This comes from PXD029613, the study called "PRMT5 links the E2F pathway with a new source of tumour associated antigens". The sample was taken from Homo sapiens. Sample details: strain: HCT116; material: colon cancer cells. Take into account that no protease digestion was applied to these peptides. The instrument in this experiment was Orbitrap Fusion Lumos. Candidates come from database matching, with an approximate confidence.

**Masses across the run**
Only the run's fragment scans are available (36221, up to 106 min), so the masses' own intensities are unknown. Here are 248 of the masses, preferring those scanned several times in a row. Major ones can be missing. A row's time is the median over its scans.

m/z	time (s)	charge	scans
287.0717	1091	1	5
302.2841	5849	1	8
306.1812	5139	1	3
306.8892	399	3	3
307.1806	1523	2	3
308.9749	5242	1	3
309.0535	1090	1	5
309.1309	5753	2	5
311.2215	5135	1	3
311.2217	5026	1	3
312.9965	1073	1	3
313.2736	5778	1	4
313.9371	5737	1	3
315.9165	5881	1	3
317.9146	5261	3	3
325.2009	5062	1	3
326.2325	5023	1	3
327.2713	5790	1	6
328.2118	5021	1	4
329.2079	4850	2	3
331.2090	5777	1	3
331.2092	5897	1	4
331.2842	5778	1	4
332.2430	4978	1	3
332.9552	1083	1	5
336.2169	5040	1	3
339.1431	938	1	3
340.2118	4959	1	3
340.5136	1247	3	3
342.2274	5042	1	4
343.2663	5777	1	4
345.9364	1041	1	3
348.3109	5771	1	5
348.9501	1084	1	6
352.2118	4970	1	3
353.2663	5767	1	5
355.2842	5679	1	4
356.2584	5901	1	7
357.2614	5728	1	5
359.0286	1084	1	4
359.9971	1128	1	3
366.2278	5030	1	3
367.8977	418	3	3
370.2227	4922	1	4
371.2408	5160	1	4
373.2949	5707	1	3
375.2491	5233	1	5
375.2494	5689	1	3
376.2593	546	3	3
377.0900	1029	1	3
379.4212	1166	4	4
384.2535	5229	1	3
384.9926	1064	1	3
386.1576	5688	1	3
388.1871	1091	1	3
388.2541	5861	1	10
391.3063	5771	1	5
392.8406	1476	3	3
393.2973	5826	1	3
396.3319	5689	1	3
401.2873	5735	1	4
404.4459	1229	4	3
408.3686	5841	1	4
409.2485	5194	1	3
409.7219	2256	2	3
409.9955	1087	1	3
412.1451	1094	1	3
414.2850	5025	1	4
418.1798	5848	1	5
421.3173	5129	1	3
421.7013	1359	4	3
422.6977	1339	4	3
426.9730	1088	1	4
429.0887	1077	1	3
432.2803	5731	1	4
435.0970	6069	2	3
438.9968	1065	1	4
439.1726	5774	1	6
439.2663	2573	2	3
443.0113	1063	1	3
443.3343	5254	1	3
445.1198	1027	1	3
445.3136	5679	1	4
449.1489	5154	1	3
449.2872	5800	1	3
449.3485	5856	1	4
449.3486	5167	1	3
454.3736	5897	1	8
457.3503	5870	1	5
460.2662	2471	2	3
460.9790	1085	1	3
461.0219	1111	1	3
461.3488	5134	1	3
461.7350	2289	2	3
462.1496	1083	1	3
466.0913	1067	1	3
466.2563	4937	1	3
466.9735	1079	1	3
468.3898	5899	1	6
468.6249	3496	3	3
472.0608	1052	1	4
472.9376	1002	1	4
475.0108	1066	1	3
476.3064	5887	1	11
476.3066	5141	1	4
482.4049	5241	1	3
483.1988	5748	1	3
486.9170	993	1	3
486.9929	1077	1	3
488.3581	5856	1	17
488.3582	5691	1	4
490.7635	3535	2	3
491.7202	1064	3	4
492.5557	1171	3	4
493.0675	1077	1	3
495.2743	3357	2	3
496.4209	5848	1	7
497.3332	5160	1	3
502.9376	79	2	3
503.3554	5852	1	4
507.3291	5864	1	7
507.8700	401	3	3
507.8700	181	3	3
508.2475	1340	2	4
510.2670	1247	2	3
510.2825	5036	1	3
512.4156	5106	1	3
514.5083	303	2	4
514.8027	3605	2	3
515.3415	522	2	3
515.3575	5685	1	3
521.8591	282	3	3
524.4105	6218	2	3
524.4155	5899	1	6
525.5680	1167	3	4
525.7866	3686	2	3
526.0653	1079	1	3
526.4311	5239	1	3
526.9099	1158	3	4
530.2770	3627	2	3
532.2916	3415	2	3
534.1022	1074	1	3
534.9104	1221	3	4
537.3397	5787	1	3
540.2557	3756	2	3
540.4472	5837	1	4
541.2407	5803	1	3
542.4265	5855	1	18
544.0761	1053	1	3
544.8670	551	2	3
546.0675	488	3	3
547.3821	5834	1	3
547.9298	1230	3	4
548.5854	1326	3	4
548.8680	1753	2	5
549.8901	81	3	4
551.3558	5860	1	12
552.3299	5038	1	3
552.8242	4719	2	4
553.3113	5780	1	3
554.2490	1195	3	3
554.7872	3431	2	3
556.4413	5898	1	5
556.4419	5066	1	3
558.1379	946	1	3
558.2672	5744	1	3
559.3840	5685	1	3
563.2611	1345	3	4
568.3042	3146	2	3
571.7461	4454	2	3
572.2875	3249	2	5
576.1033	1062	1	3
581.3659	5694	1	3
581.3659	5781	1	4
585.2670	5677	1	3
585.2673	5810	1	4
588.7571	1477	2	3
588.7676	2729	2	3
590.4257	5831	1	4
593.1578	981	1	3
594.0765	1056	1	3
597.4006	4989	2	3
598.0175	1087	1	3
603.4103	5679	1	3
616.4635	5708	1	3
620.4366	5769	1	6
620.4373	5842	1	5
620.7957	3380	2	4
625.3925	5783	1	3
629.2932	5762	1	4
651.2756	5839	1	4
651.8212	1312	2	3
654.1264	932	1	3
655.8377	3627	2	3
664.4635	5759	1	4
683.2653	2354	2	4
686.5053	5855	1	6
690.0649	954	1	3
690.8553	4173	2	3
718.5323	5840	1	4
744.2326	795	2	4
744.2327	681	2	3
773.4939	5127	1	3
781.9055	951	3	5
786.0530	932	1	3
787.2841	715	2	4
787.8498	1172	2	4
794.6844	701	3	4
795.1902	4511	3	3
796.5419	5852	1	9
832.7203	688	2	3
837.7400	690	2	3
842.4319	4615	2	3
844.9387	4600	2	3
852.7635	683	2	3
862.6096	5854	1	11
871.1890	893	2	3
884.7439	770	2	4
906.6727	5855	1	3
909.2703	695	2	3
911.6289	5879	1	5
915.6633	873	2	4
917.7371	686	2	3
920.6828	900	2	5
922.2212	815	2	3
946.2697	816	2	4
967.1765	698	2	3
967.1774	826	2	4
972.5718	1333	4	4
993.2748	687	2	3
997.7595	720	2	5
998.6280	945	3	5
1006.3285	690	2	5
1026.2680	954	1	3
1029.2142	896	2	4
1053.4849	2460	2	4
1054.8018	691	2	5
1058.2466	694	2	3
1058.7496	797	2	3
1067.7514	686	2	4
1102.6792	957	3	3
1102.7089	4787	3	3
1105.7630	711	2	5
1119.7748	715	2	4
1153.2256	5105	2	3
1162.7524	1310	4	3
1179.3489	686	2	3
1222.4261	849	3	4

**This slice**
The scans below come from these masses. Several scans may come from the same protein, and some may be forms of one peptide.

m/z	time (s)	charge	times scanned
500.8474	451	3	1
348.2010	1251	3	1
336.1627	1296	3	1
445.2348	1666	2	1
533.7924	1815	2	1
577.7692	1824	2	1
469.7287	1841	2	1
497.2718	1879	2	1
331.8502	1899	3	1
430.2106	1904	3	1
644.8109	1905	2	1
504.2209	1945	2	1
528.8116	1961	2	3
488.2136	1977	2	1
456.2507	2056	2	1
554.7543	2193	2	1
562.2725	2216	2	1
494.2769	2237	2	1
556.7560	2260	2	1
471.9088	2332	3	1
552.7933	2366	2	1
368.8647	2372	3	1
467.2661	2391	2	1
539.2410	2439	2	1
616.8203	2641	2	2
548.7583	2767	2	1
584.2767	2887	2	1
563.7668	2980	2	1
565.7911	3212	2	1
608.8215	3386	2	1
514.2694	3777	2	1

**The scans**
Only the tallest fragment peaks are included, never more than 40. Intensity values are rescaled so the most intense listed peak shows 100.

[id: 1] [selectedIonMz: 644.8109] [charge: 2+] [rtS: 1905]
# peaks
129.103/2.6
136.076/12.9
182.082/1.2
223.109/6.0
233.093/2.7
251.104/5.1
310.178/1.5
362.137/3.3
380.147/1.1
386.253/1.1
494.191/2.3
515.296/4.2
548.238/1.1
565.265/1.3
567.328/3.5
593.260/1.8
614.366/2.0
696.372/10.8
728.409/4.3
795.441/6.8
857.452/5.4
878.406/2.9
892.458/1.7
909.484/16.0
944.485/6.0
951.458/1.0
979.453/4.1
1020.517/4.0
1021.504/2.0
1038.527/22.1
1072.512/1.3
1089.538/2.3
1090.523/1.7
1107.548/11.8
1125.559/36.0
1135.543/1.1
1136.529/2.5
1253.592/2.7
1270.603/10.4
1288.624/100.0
Peak annotations: 182.082 is y1, 310.178 is y2, 567.328 is y4, 696.372 is y5, 795.441 is y6, 909.484 is y7, 1038.527 is y8, 1125.559 is y9, 251.104 is b2, 380.147 is b3, 494.191 is b4, 593.260 is b5, 878.406 is b7, 979.453 is b8, 1107.548 is b9, 892.458 is y7-NH3, 1020.517 is y8-H2O, 1021.504 is y8-NH3, 233.093 is b2-H2O, 362.137 is b3-H2O, 1089.538 is b9-H2O, 1090.523 is b9-NH3, 223.109 is a2, 565.265 is a5, 951.458 is a8, 1288.624 is prec, 386.253 is int(RTK), 515.296 is int(ERTK), 136.076 is imm. Y
Best candidate: YSENVERTKY, 0.99

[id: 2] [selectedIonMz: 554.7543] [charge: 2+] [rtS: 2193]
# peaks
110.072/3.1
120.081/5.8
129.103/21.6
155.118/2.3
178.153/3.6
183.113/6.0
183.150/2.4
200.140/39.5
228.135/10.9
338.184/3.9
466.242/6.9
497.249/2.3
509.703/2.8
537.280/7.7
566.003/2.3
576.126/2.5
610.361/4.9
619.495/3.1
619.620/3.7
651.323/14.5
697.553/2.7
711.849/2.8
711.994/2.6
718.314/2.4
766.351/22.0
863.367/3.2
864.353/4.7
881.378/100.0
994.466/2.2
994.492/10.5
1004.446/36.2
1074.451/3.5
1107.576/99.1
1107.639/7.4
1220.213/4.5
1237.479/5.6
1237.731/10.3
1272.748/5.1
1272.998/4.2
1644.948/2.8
Peak annotations: 338.184 is y2, 466.242 is y3, 537.280 is y4, 651.323 is y5, 766.351 is y6, 881.378 is y7, 994.466 is y8, 228.135 is b2, 863.367 is y7-H2O, 864.353 is y7-NH3, 200.140 is a2
Best candidate: NLDDNAQRY, 0.99

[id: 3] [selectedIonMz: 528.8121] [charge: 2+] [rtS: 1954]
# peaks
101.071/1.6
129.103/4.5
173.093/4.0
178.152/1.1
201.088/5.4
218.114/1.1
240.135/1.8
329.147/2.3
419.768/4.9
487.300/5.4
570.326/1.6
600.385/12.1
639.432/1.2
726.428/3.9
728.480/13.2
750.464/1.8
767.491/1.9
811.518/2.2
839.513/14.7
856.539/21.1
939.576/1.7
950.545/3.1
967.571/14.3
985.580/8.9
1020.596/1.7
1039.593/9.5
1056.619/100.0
Peak annotations: 218.114 is y2, 487.300 is y4, 600.385 is y5, 728.480 is y6, 856.539 is y7, 985.580 is y8, 201.088 is b2, 329.147 is b3, 570.326 is b5, 726.428 is b6, 839.513 is b7, 967.571 is b8, 950.545 is b8-NH3, 173.093 is a2, 811.518 is a7, 939.576 is a8, 1056.619 is prec, 101.071 is imm. Q
Best candidate: AEQKLRIQA, 0.99

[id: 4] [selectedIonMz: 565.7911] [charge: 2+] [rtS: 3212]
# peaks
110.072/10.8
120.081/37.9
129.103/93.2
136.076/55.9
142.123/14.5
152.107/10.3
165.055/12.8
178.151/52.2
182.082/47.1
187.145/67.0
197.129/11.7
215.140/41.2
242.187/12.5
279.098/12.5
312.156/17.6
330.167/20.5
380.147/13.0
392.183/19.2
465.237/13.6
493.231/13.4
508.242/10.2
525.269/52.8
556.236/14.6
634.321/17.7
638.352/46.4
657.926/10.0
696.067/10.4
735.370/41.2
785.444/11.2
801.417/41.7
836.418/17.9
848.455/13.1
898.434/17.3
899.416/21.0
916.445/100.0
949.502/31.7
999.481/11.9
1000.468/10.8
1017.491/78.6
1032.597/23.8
Peak annotations: 182.082 is y1, 525.269 is y4, 638.352 is y5, 801.417 is y6, 916.445 is y7, 1017.491 is y8, 215.140 is b2, 330.167 is b3, 493.231 is b4, 848.455 is b7, 949.502 is b8, 380.147 is y3-NH3, 508.242 is y4-NH3, 898.434 is y7-H2O, 899.416 is y7-NH3, 999.481 is y8-H2O, 1000.468 is y8-NH3, 197.129 is b2-H2O, 312.156 is b3-H2O, 187.145 is a2, 465.237 is a4, 242.187 is int(LK), 279.098 is int(DY), 392.183 is int(DYL), 136.076 is imm. Y
Best candidate: LTDYLKNTY, 0.99

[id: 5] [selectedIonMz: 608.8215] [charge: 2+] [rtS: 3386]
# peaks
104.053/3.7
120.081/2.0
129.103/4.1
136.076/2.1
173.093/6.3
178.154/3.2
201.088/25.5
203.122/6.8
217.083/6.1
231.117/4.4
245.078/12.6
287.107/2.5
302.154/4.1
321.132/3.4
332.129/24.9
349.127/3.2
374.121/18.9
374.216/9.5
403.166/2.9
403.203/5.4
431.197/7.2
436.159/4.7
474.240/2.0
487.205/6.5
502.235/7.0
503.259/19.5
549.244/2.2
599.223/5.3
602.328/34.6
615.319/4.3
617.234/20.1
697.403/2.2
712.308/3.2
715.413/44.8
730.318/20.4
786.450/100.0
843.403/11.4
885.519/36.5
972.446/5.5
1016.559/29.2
Peak annotations: 374.216 is y3, 503.259 is y4, 602.328 is y5, 715.413 is y6, 786.450 is y7, 885.519 is y8, 1016.559 is y9, 201.088 is b2, 332.129 is b3, 431.197 is b4, 502.235 is b5, 615.319 is b6, 697.403 is y6-H2O, 173.093 is a2, 403.203 is a4, 474.240 is a5, 203.122 is int(MV-CO), 231.117 is int(MV), 302.154 is int(MVA), 104.053 is imm. M
Best candidate: AEMVALVEQRA, 0.99

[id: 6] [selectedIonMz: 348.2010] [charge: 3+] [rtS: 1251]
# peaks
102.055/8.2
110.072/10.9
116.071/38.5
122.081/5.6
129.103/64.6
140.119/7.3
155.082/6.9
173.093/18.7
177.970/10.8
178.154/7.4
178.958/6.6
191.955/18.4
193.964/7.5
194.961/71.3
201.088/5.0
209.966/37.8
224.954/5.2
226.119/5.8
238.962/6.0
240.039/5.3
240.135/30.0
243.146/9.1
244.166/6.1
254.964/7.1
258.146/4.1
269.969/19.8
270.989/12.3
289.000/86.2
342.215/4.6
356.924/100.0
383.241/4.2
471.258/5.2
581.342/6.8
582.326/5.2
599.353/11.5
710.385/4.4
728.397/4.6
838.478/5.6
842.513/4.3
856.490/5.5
Peak annotations: 116.071 is y1, 244.166 is y2, 258.146 is b2, 728.397 is b7, 240.135 is b2-H2O, 710.385 is b7-H2O, 102.055 is imm. E
Best candidate: KEIANATAKP, 0.90

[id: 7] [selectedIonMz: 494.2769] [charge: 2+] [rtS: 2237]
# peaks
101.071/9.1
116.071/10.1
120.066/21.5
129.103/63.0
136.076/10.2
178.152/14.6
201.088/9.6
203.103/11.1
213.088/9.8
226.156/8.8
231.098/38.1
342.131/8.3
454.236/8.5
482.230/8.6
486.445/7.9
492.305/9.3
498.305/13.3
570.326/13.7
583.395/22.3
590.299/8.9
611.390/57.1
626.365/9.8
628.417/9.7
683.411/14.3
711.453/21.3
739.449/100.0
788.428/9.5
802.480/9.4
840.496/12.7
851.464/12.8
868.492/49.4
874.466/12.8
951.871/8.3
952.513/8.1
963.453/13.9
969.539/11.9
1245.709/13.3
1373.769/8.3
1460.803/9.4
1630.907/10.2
Peak annotations: 120.066 is y1, 874.466 is y7, 498.305 is b4, 611.390 is b5, 739.449 is b6, 868.492 is b7, 231.098 is y2-H2O, 851.464 is b7-NH3, 583.395 is a5, 711.453 is a6, 840.496 is a7, 101.071 is imm. Q
Best candidate: IERVIQET, 0.98

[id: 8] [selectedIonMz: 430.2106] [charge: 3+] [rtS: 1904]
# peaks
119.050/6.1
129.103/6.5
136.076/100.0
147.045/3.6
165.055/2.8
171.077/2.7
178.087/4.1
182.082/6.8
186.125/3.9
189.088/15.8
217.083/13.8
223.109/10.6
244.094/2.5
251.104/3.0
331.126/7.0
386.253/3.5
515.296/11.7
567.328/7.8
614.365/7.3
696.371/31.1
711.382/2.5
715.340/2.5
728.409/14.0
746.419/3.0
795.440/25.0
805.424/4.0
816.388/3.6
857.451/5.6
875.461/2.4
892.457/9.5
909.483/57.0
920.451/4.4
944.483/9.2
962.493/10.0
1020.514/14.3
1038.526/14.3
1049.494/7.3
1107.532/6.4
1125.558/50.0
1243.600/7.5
The same neutral mass as scan 1, at another charge and at about the same time. Recurring here: scan 1's b2, y1, y4, y5, y6, y7, y8 and y9.
Peak annotations: 182.082 is y1, 567.328 is y4, 696.371 is y5, 795.440 is y6, 909.483 is y7, 1038.526 is y8, 1125.558 is y9, 251.104 is b2, 892.457 is y7-NH3, 1020.514 is y8-H2O, 223.109 is a2, 189.088 is int(SE-CO), 217.083 is int(SE), 244.094 is int(EN), 331.126 is int(SEN), 386.253 is int(RTK), 515.296 is int(ERTK), 136.076 is imm. Y
Best candidate: YSENVERTKY, 0.99

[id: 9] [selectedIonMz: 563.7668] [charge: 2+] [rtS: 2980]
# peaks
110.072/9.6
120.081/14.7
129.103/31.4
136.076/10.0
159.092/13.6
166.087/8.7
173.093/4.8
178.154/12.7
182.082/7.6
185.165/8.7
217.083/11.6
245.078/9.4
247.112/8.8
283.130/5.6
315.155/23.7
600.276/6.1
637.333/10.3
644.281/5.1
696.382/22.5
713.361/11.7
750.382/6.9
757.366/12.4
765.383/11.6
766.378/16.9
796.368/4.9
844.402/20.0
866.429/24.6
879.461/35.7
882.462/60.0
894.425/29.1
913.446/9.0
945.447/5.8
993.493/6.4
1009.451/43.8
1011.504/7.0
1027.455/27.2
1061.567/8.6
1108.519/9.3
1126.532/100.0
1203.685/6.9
Peak annotations: 696.382 is y6, 882.462 is y7, 1011.504 is y8, 245.078 is b2, 644.281 is b5, 757.366 is b6, 894.425 is b7, 1009.451 is b8, 993.493 is y8-H2O, 217.083 is a2, 866.429 is a7, 1126.532 is prec, 110.072 is imm. H, 159.092 is imm. W
Best candidate: DEWGRLHDV, 0.99

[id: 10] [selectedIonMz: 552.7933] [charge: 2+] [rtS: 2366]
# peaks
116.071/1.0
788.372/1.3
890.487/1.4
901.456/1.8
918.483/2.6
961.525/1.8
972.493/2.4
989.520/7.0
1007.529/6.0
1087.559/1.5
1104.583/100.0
Peak annotations: 116.071 is y1, 918.483 is b7, 989.520 is b8, 788.372 is b6-NH3, 901.456 is b7-NH3, 972.493 is b8-NH3, 890.487 is a7, 961.525 is a8, 1104.583 is prec
Best candidate: RERESFLAP, 0.90

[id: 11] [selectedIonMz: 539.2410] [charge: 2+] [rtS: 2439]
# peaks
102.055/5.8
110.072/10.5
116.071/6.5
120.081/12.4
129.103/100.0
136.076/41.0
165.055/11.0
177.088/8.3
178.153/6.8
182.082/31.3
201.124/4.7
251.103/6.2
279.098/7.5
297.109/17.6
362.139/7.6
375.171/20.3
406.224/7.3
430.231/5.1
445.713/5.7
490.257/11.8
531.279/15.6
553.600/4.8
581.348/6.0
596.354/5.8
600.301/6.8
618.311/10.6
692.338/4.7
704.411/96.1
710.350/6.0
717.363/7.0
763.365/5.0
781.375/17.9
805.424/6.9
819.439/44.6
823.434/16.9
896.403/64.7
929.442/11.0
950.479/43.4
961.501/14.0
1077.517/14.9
Peak annotations: 182.082 is y1, 297.109 is y2, 430.231 is b4, 531.279 is b5, 618.311 is b6, 781.375 is b7, 896.403 is b8, 279.098 is y2-H2O, 600.301 is b6-H2O, 763.365 is b7-H2O, 136.076 is imm. Y
Best candidate: KSDVTSYDY, 0.99
Looks chimeric with: KMDPVAYRV, charge 2, m/z 539.79; its peaks: 375.171 is b3, 704.411 is y6, 819.439 is y7, 950.479 is y8, 961.501 is b8

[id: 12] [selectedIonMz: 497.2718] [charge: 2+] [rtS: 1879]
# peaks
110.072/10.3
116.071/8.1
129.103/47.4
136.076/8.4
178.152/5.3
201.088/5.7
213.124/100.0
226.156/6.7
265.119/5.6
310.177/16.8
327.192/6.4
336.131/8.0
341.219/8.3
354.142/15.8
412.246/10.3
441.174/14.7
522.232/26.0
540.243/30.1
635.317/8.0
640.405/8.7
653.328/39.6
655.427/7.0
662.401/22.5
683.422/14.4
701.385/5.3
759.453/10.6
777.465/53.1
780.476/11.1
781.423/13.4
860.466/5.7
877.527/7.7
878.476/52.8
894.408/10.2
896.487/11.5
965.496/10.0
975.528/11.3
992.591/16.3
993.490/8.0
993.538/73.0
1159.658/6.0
Peak annotations: 116.071 is y1, 213.124 is y2, 341.219 is y3, 640.405 is y6, 777.465 is y7, 354.142 is b3, 441.174 is b4, 540.243 is b5, 653.328 is b6, 781.423 is b7, 878.476 is b8, 759.453 is y7-H2O, 336.131 is b3-H2O, 522.232 is b5-H2O, 635.317 is b6-H2O, 860.466 is b8-H2O, 993.538 is prec, 226.156 is int(KP), 110.072 is imm. H
Best candidate: SEHSVIKPP, 0.99

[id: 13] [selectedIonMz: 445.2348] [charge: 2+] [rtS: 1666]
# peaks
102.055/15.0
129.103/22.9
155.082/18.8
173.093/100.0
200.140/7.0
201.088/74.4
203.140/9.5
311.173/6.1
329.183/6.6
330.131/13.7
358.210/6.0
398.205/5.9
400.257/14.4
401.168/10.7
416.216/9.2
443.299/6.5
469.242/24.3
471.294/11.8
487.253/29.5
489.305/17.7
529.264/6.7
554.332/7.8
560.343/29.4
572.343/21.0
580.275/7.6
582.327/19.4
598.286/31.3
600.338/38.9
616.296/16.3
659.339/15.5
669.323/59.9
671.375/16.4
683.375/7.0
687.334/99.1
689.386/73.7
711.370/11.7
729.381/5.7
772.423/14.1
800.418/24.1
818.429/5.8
Peak annotations: 203.140 is y2, 489.305 is y5, 560.343 is y6, 689.386 is y7, 818.429 is y8, 201.088 is b2, 330.131 is b3, 401.168 is b4, 529.264 is b5, 616.296 is b6, 687.334 is b7, 800.418 is b8, 471.294 is y5-H2O, 671.375 is y7-H2O, 598.286 is b6-H2O, 669.323 is b7-H2O, 173.093 is a2, 659.339 is a7, 772.423 is a8, 200.140 is int(AK), 311.173 is int(EAK-H2O), 329.183 is int(EAK), 358.210 is int(AKSA), 400.257 is int(KSAI), 416.216 is int(EAKS), 102.055 is imm. E
Best candidate: AEEAKSAIA, 0.99

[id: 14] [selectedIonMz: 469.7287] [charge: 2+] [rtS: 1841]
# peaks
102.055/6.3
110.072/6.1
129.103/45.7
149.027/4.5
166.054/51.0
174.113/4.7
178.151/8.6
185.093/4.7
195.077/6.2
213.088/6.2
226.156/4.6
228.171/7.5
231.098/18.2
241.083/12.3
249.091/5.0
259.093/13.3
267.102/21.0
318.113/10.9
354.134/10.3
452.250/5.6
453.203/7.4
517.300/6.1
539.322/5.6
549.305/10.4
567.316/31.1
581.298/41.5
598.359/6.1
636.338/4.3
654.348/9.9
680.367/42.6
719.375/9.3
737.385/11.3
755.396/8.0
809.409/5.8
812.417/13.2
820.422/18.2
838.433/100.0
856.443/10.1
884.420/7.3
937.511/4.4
Peak annotations: 166.054 is y1, 267.102 is y2, 354.134 is y3, 453.203 is y4, 581.298 is y5, 680.367 is y6, 809.409 is y7, 259.093 is b2, 249.091 is y2-H2O, 517.300 is y5-CH4SO, 241.083 is b2-H2O, 567.316 is b5-H2O, 654.348 is b6-H2O, 755.396 is b7-H2O, 102.055 is a1, 231.098 is a2, 228.171 is int(VK)
Best candidate: EEVKVSTM[+15.9949], 0.99

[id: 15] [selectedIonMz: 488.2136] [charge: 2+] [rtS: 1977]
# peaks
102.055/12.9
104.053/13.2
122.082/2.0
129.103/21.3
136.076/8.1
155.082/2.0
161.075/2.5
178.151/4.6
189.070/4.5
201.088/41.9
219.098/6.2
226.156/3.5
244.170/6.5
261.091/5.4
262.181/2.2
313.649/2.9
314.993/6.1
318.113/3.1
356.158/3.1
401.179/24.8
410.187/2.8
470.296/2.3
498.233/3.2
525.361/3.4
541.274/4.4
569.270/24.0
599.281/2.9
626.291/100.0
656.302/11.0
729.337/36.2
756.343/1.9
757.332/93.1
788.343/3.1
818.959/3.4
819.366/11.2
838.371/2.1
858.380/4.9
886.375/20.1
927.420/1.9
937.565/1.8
Peak annotations: 219.098 is y2, 401.179 is b3, 498.233 is b4, 569.270 is b5, 626.291 is b6, 313.649 is b6++, 757.332 is b7, 886.375 is b8, 201.088 is y2-H2O, 541.274 is a5, 729.337 is a7, 858.380 is a8, 161.075 is int(GM-CO), 189.070 is int(GM), 261.091 is int(ME), 318.113 is int(GME), 102.055 is imm. E, 104.053 is imm. M
Best candidate: REDPAGMEA, 0.99

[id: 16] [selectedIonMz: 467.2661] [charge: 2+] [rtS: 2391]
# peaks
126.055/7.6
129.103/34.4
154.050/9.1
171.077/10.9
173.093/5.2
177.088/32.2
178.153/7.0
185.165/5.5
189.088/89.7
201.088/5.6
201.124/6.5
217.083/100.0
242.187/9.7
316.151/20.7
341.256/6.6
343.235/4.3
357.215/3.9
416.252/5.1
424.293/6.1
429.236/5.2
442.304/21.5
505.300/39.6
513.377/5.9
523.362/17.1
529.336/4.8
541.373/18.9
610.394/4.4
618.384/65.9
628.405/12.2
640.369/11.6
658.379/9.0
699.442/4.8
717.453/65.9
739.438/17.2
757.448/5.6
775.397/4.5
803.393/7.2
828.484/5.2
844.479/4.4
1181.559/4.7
Peak annotations: 177.088 is y2, 505.300 is y5, 618.384 is y6, 717.453 is y7, 217.083 is b2, 316.151 is b3, 429.236 is b4, 658.379 is b6, 757.448 is b7, 844.479 is b8, 699.442 is y7-H2O, 828.484 is y8-H2O, 640.369 is b6-H2O, 739.438 is b7-H2O, 189.088 is a2, 201.124 is int(TV), 242.187 is int(LK), 341.256 is int(VLK), 343.235 is int(LKT), 416.252 is int(KTVS), 442.304 is int(VLKT)
Best candidate: SEVLKTVSA, 0.99

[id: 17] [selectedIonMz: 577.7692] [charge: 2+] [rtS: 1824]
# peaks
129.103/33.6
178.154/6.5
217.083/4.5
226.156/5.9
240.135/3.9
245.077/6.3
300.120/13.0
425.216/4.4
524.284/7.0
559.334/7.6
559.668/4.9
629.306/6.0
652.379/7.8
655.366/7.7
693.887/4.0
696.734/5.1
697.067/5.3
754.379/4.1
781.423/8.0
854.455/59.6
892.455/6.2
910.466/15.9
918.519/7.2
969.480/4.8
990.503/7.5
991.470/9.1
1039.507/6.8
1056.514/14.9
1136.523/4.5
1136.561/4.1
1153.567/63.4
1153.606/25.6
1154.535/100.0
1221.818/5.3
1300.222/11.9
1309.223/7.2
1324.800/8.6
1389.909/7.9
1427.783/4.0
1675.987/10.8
Peak annotations: 425.216 is y3, 524.284 is y4, 652.379 is y5, 781.423 is y6, 910.466 is y7, 1039.507 is y8, 245.077 is b2, 892.455 is y7-H2O, 217.083 is a2, 1154.535 is prec
Best candidate: DEEEKVSRY, 0.90
Looks chimeric with: PSDPKQYRY, charge 2, m/z 577.29; its peaks: 300.120 is b3, 629.306 is y4, 854.455 is y6, 969.480 is y7, 1056.514 is y8

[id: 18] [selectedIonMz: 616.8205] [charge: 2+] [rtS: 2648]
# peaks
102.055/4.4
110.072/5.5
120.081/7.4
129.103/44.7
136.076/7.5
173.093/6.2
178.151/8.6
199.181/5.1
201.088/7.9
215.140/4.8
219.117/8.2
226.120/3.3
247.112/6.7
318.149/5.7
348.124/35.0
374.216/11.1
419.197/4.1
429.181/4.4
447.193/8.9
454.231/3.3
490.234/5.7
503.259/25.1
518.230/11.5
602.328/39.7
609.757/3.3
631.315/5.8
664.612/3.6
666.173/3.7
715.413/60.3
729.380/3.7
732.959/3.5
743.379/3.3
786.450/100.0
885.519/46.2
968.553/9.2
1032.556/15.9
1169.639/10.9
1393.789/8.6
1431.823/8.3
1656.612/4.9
Against scan 5, this peptide measures about 16.00 Da heavier. Shared peaks include that scan's b2, y3, y4, y5, y6, y7 and y8. Shifted by that mass: that scan's b3 to 348.124, b4 to 447.193, b5 to 518.230, b6 to 631.315, y9 to 1032.556.
Peak annotations: 374.216 is y3, 503.259 is y4, 602.328 is y5, 715.413 is y6, 786.450 is y7, 885.519 is y8, 1032.556 is y9, 201.088 is b2, 348.124 is b3, 447.193 is b4, 518.230 is b5, 631.315 is b6, 968.553 is y9-CH4SO, 429.181 is b4-H2O, 454.231 is b5-CH4SO, 173.093 is a2, 419.197 is a4, 490.234 is a5, 219.117 is int(M[+15.9949]V-CO), 247.112 is int(M[+15.9949]V), 318.149 is int(M[+15.9949]VA), 102.055 is imm. E
Best candidate: AEM[+15.9949]VALVEQRA, 0.99

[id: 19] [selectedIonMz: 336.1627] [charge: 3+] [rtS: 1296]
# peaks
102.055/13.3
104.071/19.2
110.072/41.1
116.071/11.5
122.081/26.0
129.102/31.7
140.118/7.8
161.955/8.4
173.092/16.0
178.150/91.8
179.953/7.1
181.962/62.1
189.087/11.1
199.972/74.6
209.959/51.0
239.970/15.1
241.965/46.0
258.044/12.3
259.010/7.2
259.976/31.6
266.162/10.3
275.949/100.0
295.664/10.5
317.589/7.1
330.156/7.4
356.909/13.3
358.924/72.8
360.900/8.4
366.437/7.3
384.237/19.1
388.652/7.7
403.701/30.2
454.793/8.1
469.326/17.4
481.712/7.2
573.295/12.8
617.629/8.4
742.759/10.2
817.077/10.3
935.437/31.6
Peak annotations: -
Best candidate: unidentified

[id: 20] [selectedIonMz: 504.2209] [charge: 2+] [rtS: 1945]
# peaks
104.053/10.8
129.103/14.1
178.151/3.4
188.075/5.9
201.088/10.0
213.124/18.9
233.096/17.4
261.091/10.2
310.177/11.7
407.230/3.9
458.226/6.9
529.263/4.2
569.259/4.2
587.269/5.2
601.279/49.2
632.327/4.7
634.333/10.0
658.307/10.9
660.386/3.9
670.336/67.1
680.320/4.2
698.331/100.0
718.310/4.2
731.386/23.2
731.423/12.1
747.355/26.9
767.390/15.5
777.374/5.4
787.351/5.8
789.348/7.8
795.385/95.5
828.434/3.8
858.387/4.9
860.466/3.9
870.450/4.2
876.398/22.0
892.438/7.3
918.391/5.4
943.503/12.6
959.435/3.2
Peak annotations: 632.327 is y6, 747.355 is y7, 876.398 is y8, 261.091 is b2, 718.310 is b6, 789.348 is b7, 918.391 is b8, 201.088 is y2-H2O, 858.387 is y8-H2O, 233.096 is a2, 104.053 is imm. M
Best candidate: MEDDKVAEA, 0.99

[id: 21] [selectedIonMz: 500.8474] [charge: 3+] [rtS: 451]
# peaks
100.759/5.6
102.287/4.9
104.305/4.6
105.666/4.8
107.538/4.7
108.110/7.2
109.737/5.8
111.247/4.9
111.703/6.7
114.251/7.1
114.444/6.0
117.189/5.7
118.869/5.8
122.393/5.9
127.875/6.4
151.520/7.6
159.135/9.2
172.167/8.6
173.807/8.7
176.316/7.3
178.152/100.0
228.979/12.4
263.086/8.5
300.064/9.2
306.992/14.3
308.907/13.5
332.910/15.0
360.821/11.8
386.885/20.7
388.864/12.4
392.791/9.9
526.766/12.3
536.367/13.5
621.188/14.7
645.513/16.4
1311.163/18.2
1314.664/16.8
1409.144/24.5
Peak annotations: -
Best candidate: no confident match

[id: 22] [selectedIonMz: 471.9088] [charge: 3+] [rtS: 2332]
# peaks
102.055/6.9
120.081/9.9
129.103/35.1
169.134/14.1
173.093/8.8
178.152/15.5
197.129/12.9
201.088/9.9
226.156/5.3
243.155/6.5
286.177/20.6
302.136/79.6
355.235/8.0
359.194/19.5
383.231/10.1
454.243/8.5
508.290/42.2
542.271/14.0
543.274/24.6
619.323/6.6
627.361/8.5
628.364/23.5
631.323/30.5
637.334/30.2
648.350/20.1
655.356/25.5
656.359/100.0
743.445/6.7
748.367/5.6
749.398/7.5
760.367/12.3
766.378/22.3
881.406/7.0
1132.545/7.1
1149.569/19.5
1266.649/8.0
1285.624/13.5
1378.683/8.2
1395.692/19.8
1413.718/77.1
Peak annotations: 508.290 is y4, 637.334 is y5, 766.378 is y6, 881.406 is y7, 1285.624 is y10, 648.350 is b5, 1149.569 is b9, 619.323 is y5-H2O, 748.367 is y6-H2O, 631.323 is b5-NH3, 760.367 is b6-NH3, 1132.545 is b9-NH3, 1413.718 is prec, 102.055 is imm. E, 120.081 is imm. F
Best candidate: KRFTDEESRVF, 0.99

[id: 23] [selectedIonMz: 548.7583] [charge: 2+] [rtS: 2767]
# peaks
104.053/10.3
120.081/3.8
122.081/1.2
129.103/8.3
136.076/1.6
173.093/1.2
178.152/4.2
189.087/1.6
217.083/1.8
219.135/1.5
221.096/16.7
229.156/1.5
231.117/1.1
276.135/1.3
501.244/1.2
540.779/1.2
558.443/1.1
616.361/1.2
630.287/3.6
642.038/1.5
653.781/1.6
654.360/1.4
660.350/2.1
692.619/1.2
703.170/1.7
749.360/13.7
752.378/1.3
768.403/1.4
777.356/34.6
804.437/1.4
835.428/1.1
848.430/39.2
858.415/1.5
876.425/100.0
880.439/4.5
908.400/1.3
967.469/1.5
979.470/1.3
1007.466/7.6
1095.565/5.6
Peak annotations: 221.096 is y2, 752.378 is y6, 880.439 is y7, 217.083 is b2, 501.244 is b4, 630.287 is b5, 777.356 is b6, 876.425 is b7, 1007.466 is b8, 858.415 is b7-H2O, 189.087 is a2, 749.360 is a6, 848.430 is a7, 979.470 is a8, 231.117 is int(VM), 104.053 is imm. M, 120.081 is imm. F
Best candidate: SEQREFVMA, 0.99

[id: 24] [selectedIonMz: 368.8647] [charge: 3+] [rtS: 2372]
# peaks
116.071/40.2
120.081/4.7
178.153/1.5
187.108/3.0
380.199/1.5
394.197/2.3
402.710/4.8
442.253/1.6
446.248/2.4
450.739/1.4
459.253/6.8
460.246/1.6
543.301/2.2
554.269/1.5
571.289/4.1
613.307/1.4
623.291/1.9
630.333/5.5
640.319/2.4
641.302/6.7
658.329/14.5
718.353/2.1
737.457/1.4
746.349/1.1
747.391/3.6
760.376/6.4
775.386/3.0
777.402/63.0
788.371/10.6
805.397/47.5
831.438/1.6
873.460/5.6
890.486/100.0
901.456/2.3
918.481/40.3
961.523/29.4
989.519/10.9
Same neutral mass as scan 10, at another charge and at about the same time. Recurring here: scan 10's b7, b8 and y1.
Peak annotations: 116.071 is y1, 187.108 is y2, 442.253 is b3, 658.329 is b5, 805.397 is b6, 918.481 is b7, 989.519 is b8, 554.269 is b4-NH3, 640.319 is b5-H2O, 641.302 is b5-NH3, 788.371 is b6-NH3, 394.197 is b6-H2O++, 901.456 is b7-NH3, 450.739 is b7-H2O++, 630.333 is a5, 777.402 is a6, 890.486 is a7, 961.523 is a8, 120.081 is imm. F
Best candidate: RERESFLAP, 0.99

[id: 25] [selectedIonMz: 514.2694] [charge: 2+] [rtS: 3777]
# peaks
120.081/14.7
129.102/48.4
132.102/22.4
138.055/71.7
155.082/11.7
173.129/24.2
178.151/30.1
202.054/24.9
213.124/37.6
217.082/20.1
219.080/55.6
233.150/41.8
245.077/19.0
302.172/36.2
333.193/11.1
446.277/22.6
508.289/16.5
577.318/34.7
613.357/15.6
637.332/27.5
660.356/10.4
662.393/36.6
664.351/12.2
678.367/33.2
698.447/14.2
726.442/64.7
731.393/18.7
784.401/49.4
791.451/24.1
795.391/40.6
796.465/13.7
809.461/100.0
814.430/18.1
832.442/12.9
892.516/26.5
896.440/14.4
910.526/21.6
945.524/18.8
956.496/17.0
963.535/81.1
Peak annotations: 132.102 is y1, 233.150 is y2, 662.393 is y6, 809.461 is y7, 956.496 is y8, 219.080 is b2, 664.351 is b6, 795.391 is b7, 896.440 is b8, 791.451 is y7-H2O, 155.082 is b2-CH4SO, 731.393 is b7-CH4SO, 832.442 is b8-CH4SO, 333.193 is int(FGK), 446.277 is int(FGKL), 120.081 is imm. F
Best candidate: AM[+15.9949]FGKLMTI, 0.99

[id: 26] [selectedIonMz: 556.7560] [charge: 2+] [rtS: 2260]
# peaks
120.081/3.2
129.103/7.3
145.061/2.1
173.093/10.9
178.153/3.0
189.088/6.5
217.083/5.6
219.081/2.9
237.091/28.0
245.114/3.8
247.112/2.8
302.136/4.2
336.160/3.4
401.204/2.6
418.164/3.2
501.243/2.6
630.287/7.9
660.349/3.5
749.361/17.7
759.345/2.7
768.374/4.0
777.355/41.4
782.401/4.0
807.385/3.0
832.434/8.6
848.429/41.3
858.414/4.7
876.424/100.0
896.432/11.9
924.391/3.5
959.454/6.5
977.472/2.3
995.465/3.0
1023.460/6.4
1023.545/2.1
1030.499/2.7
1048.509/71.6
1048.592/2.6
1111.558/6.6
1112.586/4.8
Against scan 23, this peptide measures about 16.00 Da heavier. Recurring here: that scan's b2, b4, b5, b6 and b7. Moved by the same mass: that scan's b8 to 1023.460, y2 to 237.091, y6 to 768.374, y7 to 896.432.
Peak annotations: 237.091 is y2, 336.160 is y3, 768.374 is y6, 896.432 is y7, 217.083 is b2, 501.243 is b4, 630.287 is b5, 777.355 is b6, 876.424 is b7, 1023.460 is b8, 173.093 is y2-CH4SO, 219.081 is y2-H2O, 832.434 is y7-CH4SO, 759.345 is b6-H2O, 858.414 is b7-H2O, 189.088 is a2, 749.361 is a6, 848.429 is a7, 995.465 is a8, 247.112 is int(VM[+15.9949]), 120.081 is imm. F
Best candidate: SEQREFVM[+15.9949]A, 0.99

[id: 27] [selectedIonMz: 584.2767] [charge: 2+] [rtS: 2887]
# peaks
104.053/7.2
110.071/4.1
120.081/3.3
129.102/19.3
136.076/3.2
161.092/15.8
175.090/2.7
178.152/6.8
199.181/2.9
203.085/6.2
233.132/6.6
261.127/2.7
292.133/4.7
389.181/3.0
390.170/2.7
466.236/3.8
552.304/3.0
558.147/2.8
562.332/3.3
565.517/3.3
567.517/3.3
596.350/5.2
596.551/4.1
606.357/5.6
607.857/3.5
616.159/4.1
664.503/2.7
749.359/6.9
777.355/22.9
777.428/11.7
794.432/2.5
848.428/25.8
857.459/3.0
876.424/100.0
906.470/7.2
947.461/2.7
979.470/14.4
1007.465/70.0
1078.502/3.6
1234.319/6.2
Against scan 23, the neutral mass is about 71.04 Da heavier. The peaks in common include scan 23's b6, b7 and b8. Moved by the same mass: that scan's y2 to 292.133 (y3 here).
Peak annotations: 161.092 is y2, 292.133 is y3, 777.355 is b6, 389.181 is b6++, 876.424 is b7, 1007.465 is b8, 1078.502 is b9, 749.359 is a6, 848.428 is a7, 979.470 is a8, 175.090 is int(MA-CO), 203.085 is int(MA), 104.053 is imm. M, 120.081 is imm. F
Best candidate: SEQREFVMAA, 0.90
Looks chimeric with: M[+15.9949]IEPRTLQY, charge 2, m/z 583.80; its peaks: 261.127 is b2, 390.170 is b3, 777.428 is y6, 857.459 is b7, 906.470 is y7

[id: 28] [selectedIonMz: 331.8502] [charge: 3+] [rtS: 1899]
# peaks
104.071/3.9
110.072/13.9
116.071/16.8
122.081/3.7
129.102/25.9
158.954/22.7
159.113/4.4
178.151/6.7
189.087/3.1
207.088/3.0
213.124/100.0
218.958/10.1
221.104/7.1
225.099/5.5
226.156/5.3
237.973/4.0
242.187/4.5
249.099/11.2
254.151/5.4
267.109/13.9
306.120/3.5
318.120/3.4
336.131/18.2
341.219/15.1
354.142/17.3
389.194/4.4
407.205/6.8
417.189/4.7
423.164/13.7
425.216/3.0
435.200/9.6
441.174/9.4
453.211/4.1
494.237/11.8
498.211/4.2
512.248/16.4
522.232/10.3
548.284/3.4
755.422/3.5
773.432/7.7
The same neutral mass as scan 12, in a different charge state and at about the same time. Shared peaks include scan 12's b3, b4, y1, y2 and y3.
Peak annotations: 116.071 is y1, 213.124 is y2, 341.219 is y3, 354.142 is b3, 441.174 is b4, 336.131 is b3-H2O, 423.164 is b4-H2O, 522.232 is b5-H2O, 189.087 is a2, 207.088 is int(HS-H2O), 225.099 is int(HS), 226.156 is int(KP), 242.187 is int(IK), 249.099 is int(EH-H2O), 267.109 is int(EH), 453.211 is int(EHSV), 110.072 is imm. H
Best candidate: SEHSVIKPP, 0.98

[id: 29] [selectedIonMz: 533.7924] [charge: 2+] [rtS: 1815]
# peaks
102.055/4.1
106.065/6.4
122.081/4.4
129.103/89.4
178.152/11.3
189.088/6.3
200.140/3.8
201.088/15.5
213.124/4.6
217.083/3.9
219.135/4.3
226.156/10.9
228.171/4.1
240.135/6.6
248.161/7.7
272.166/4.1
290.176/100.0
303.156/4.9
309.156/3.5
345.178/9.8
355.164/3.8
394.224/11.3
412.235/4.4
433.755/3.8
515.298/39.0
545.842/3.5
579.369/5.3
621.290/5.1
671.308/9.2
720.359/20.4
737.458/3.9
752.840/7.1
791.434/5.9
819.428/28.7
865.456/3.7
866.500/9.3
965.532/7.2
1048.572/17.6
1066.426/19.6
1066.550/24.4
Peak annotations: 248.161 is y2, 737.458 is y6, 866.500 is y7, 433.755 is y7++, 201.088 is b2, 621.290 is b5, 720.359 is b6, 819.428 is b7, 102.055 is y1-H2O, 791.434 is a7
Best candidate: AEEKYVVKT, 0.99

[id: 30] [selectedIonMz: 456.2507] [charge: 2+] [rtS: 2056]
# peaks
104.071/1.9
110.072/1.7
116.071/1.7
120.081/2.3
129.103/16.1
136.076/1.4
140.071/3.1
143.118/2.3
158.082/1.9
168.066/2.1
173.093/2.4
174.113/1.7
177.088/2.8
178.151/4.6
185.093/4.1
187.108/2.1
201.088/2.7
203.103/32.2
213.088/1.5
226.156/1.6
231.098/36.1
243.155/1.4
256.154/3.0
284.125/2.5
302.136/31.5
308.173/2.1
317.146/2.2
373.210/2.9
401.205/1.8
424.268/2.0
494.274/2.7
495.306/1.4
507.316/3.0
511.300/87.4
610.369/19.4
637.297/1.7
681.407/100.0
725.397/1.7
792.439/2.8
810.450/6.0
Peak annotations: 187.108 is y2, 511.300 is y5, 256.154 is y5++, 610.369 is y6, 681.407 is y7, 810.450 is y8, 231.098 is b2, 302.136 is b3, 401.205 is b4, 725.397 is b7, 494.274 is y5-NH3, 792.439 is y8-H2O, 213.088 is b2-H2O, 284.125 is b3-H2O, 203.103 is a2, 373.210 is a4, 173.093 is int(EA-CO), 201.088 is int(EA), 424.268 is int(AVPR)
Best candidate: TEAVPRAPA, 0.99

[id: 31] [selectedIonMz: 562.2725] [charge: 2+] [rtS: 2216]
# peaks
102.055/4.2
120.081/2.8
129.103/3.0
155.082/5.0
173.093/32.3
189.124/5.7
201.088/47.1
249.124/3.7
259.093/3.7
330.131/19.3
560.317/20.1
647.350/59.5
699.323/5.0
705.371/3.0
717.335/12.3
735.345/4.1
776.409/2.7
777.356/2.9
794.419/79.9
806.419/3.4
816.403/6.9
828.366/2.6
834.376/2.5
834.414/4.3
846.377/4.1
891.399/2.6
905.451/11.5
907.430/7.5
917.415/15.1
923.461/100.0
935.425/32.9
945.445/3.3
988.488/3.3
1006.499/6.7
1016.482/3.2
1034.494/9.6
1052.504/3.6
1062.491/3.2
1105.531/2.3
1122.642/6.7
Peak annotations: 189.124 is y2, 560.317 is y6, 647.350 is y7, 794.419 is y8, 923.461 is y9, 1052.504 is y10, 201.088 is b2, 330.131 is b3, 777.356 is b7, 834.376 is b8, 935.425 is b9, 1034.494 is b10, 776.409 is y8-H2O, 905.451 is y9-H2O, 917.415 is b9-H2O, 1016.482 is b10-H2O, 173.093 is a2, 907.430 is a9, 1006.499 is a10, 259.093 is int(EE), 102.055 is imm. E, 120.081 is imm. F
Best candidate: AEEFSGRGTVA, 0.99

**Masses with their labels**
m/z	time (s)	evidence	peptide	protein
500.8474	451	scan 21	not assigned	-
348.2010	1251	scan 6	KEIANATAKP	-
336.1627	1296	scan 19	not assigned	-
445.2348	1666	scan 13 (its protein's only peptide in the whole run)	AEEAKSAIA	RDX (rests on one peptide)
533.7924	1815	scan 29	AEEKYVVKT	SMC5
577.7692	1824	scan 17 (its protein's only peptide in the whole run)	DEEEKVSRY	ARAP1 (rests on one peptide)
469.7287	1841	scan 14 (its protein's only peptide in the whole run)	EEVKVSTM[+15.9949]	CNOT4 (rests on one peptide)
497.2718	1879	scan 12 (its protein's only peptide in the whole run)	SEHSVIKPP	WDR47 (rests on one peptide)
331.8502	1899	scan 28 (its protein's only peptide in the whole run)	SEHSVIKPP	WDR47 (rests on one peptide)
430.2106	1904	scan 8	YSENVERTKY	TANC2
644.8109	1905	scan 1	YSENVERTKY	TANC2
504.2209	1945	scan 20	MEDDKVAEA	PDS5A
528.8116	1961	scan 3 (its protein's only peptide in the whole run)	AEQKLRIQA	MYBBP1A (rests on one peptide)
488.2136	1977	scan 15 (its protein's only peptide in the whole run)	REDPAGMEA	SH2D3A (rests on one peptide)
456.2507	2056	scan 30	TEAVPRAPA	REEP4
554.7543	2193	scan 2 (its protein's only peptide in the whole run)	NLDDNAQRY	TOR4A (rests on one peptide)
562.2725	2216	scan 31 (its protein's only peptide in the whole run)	AEEFSGRGTVA	CYP2S1 (rests on one peptide)
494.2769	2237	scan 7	IERVIQET	SMC5
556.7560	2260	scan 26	SEQREFVM[+15.9949]A	ARHGAP18
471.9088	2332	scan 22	KRFTDEESRVF	BCLAF1
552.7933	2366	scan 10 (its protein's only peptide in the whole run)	RERESFLAP	DSG2 (rests on one peptide)
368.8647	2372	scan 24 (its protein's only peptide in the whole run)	RERESFLAP	DSG2 (rests on one peptide)
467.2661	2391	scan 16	SEVLKTVSA	GLB1L2
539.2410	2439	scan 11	KSDVTSYDY	GLB1L2
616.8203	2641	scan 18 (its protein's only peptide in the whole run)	AEM[+15.9949]VALVEQRA	FBXO46 (rests on one peptide)
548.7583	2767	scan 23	SEQREFVMA	ARHGAP18
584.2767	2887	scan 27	SEQREFVMAA	ARHGAP18
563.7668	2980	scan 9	DEWGRLHDV	SPRYD3
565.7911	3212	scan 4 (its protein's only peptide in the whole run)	LTDYLKNTY	DPP4 (rests on one peptide)
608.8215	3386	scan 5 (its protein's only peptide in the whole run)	AEMVALVEQRA	FBXO46 (rests on one peptide)
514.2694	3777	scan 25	AM[+15.9949]FGKLMTI	PDS5A

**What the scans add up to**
- Scans 7 and 29: 2 peptides of Structural maintenance of chromosomes protein 5 (SMC5, Q8IY18). These scans cover residues 600-607 and 615-623 of its 1101 residues.
- Scans 11 and 16: 2 peptides of Beta-galactosidase-1-like protein 2 (GLB1L2, Q8IW92). These scans cover residues 296-304 and 336-344 of its 636 residues.
- Scans 20 and 25: 2 peptides of Sister chromatid cohesion protein PDS5 homolog A (PDS5A, Q29RF7). These scans cover residues 534-542 and 689-697 of its 1337 residues.
- Scans 23, 26 and 27: 2 peptides of Rho GTPase-activating protein 18 (ARHGAP18, Q8N392). These scans cover residues 497-506 of its 663 residues.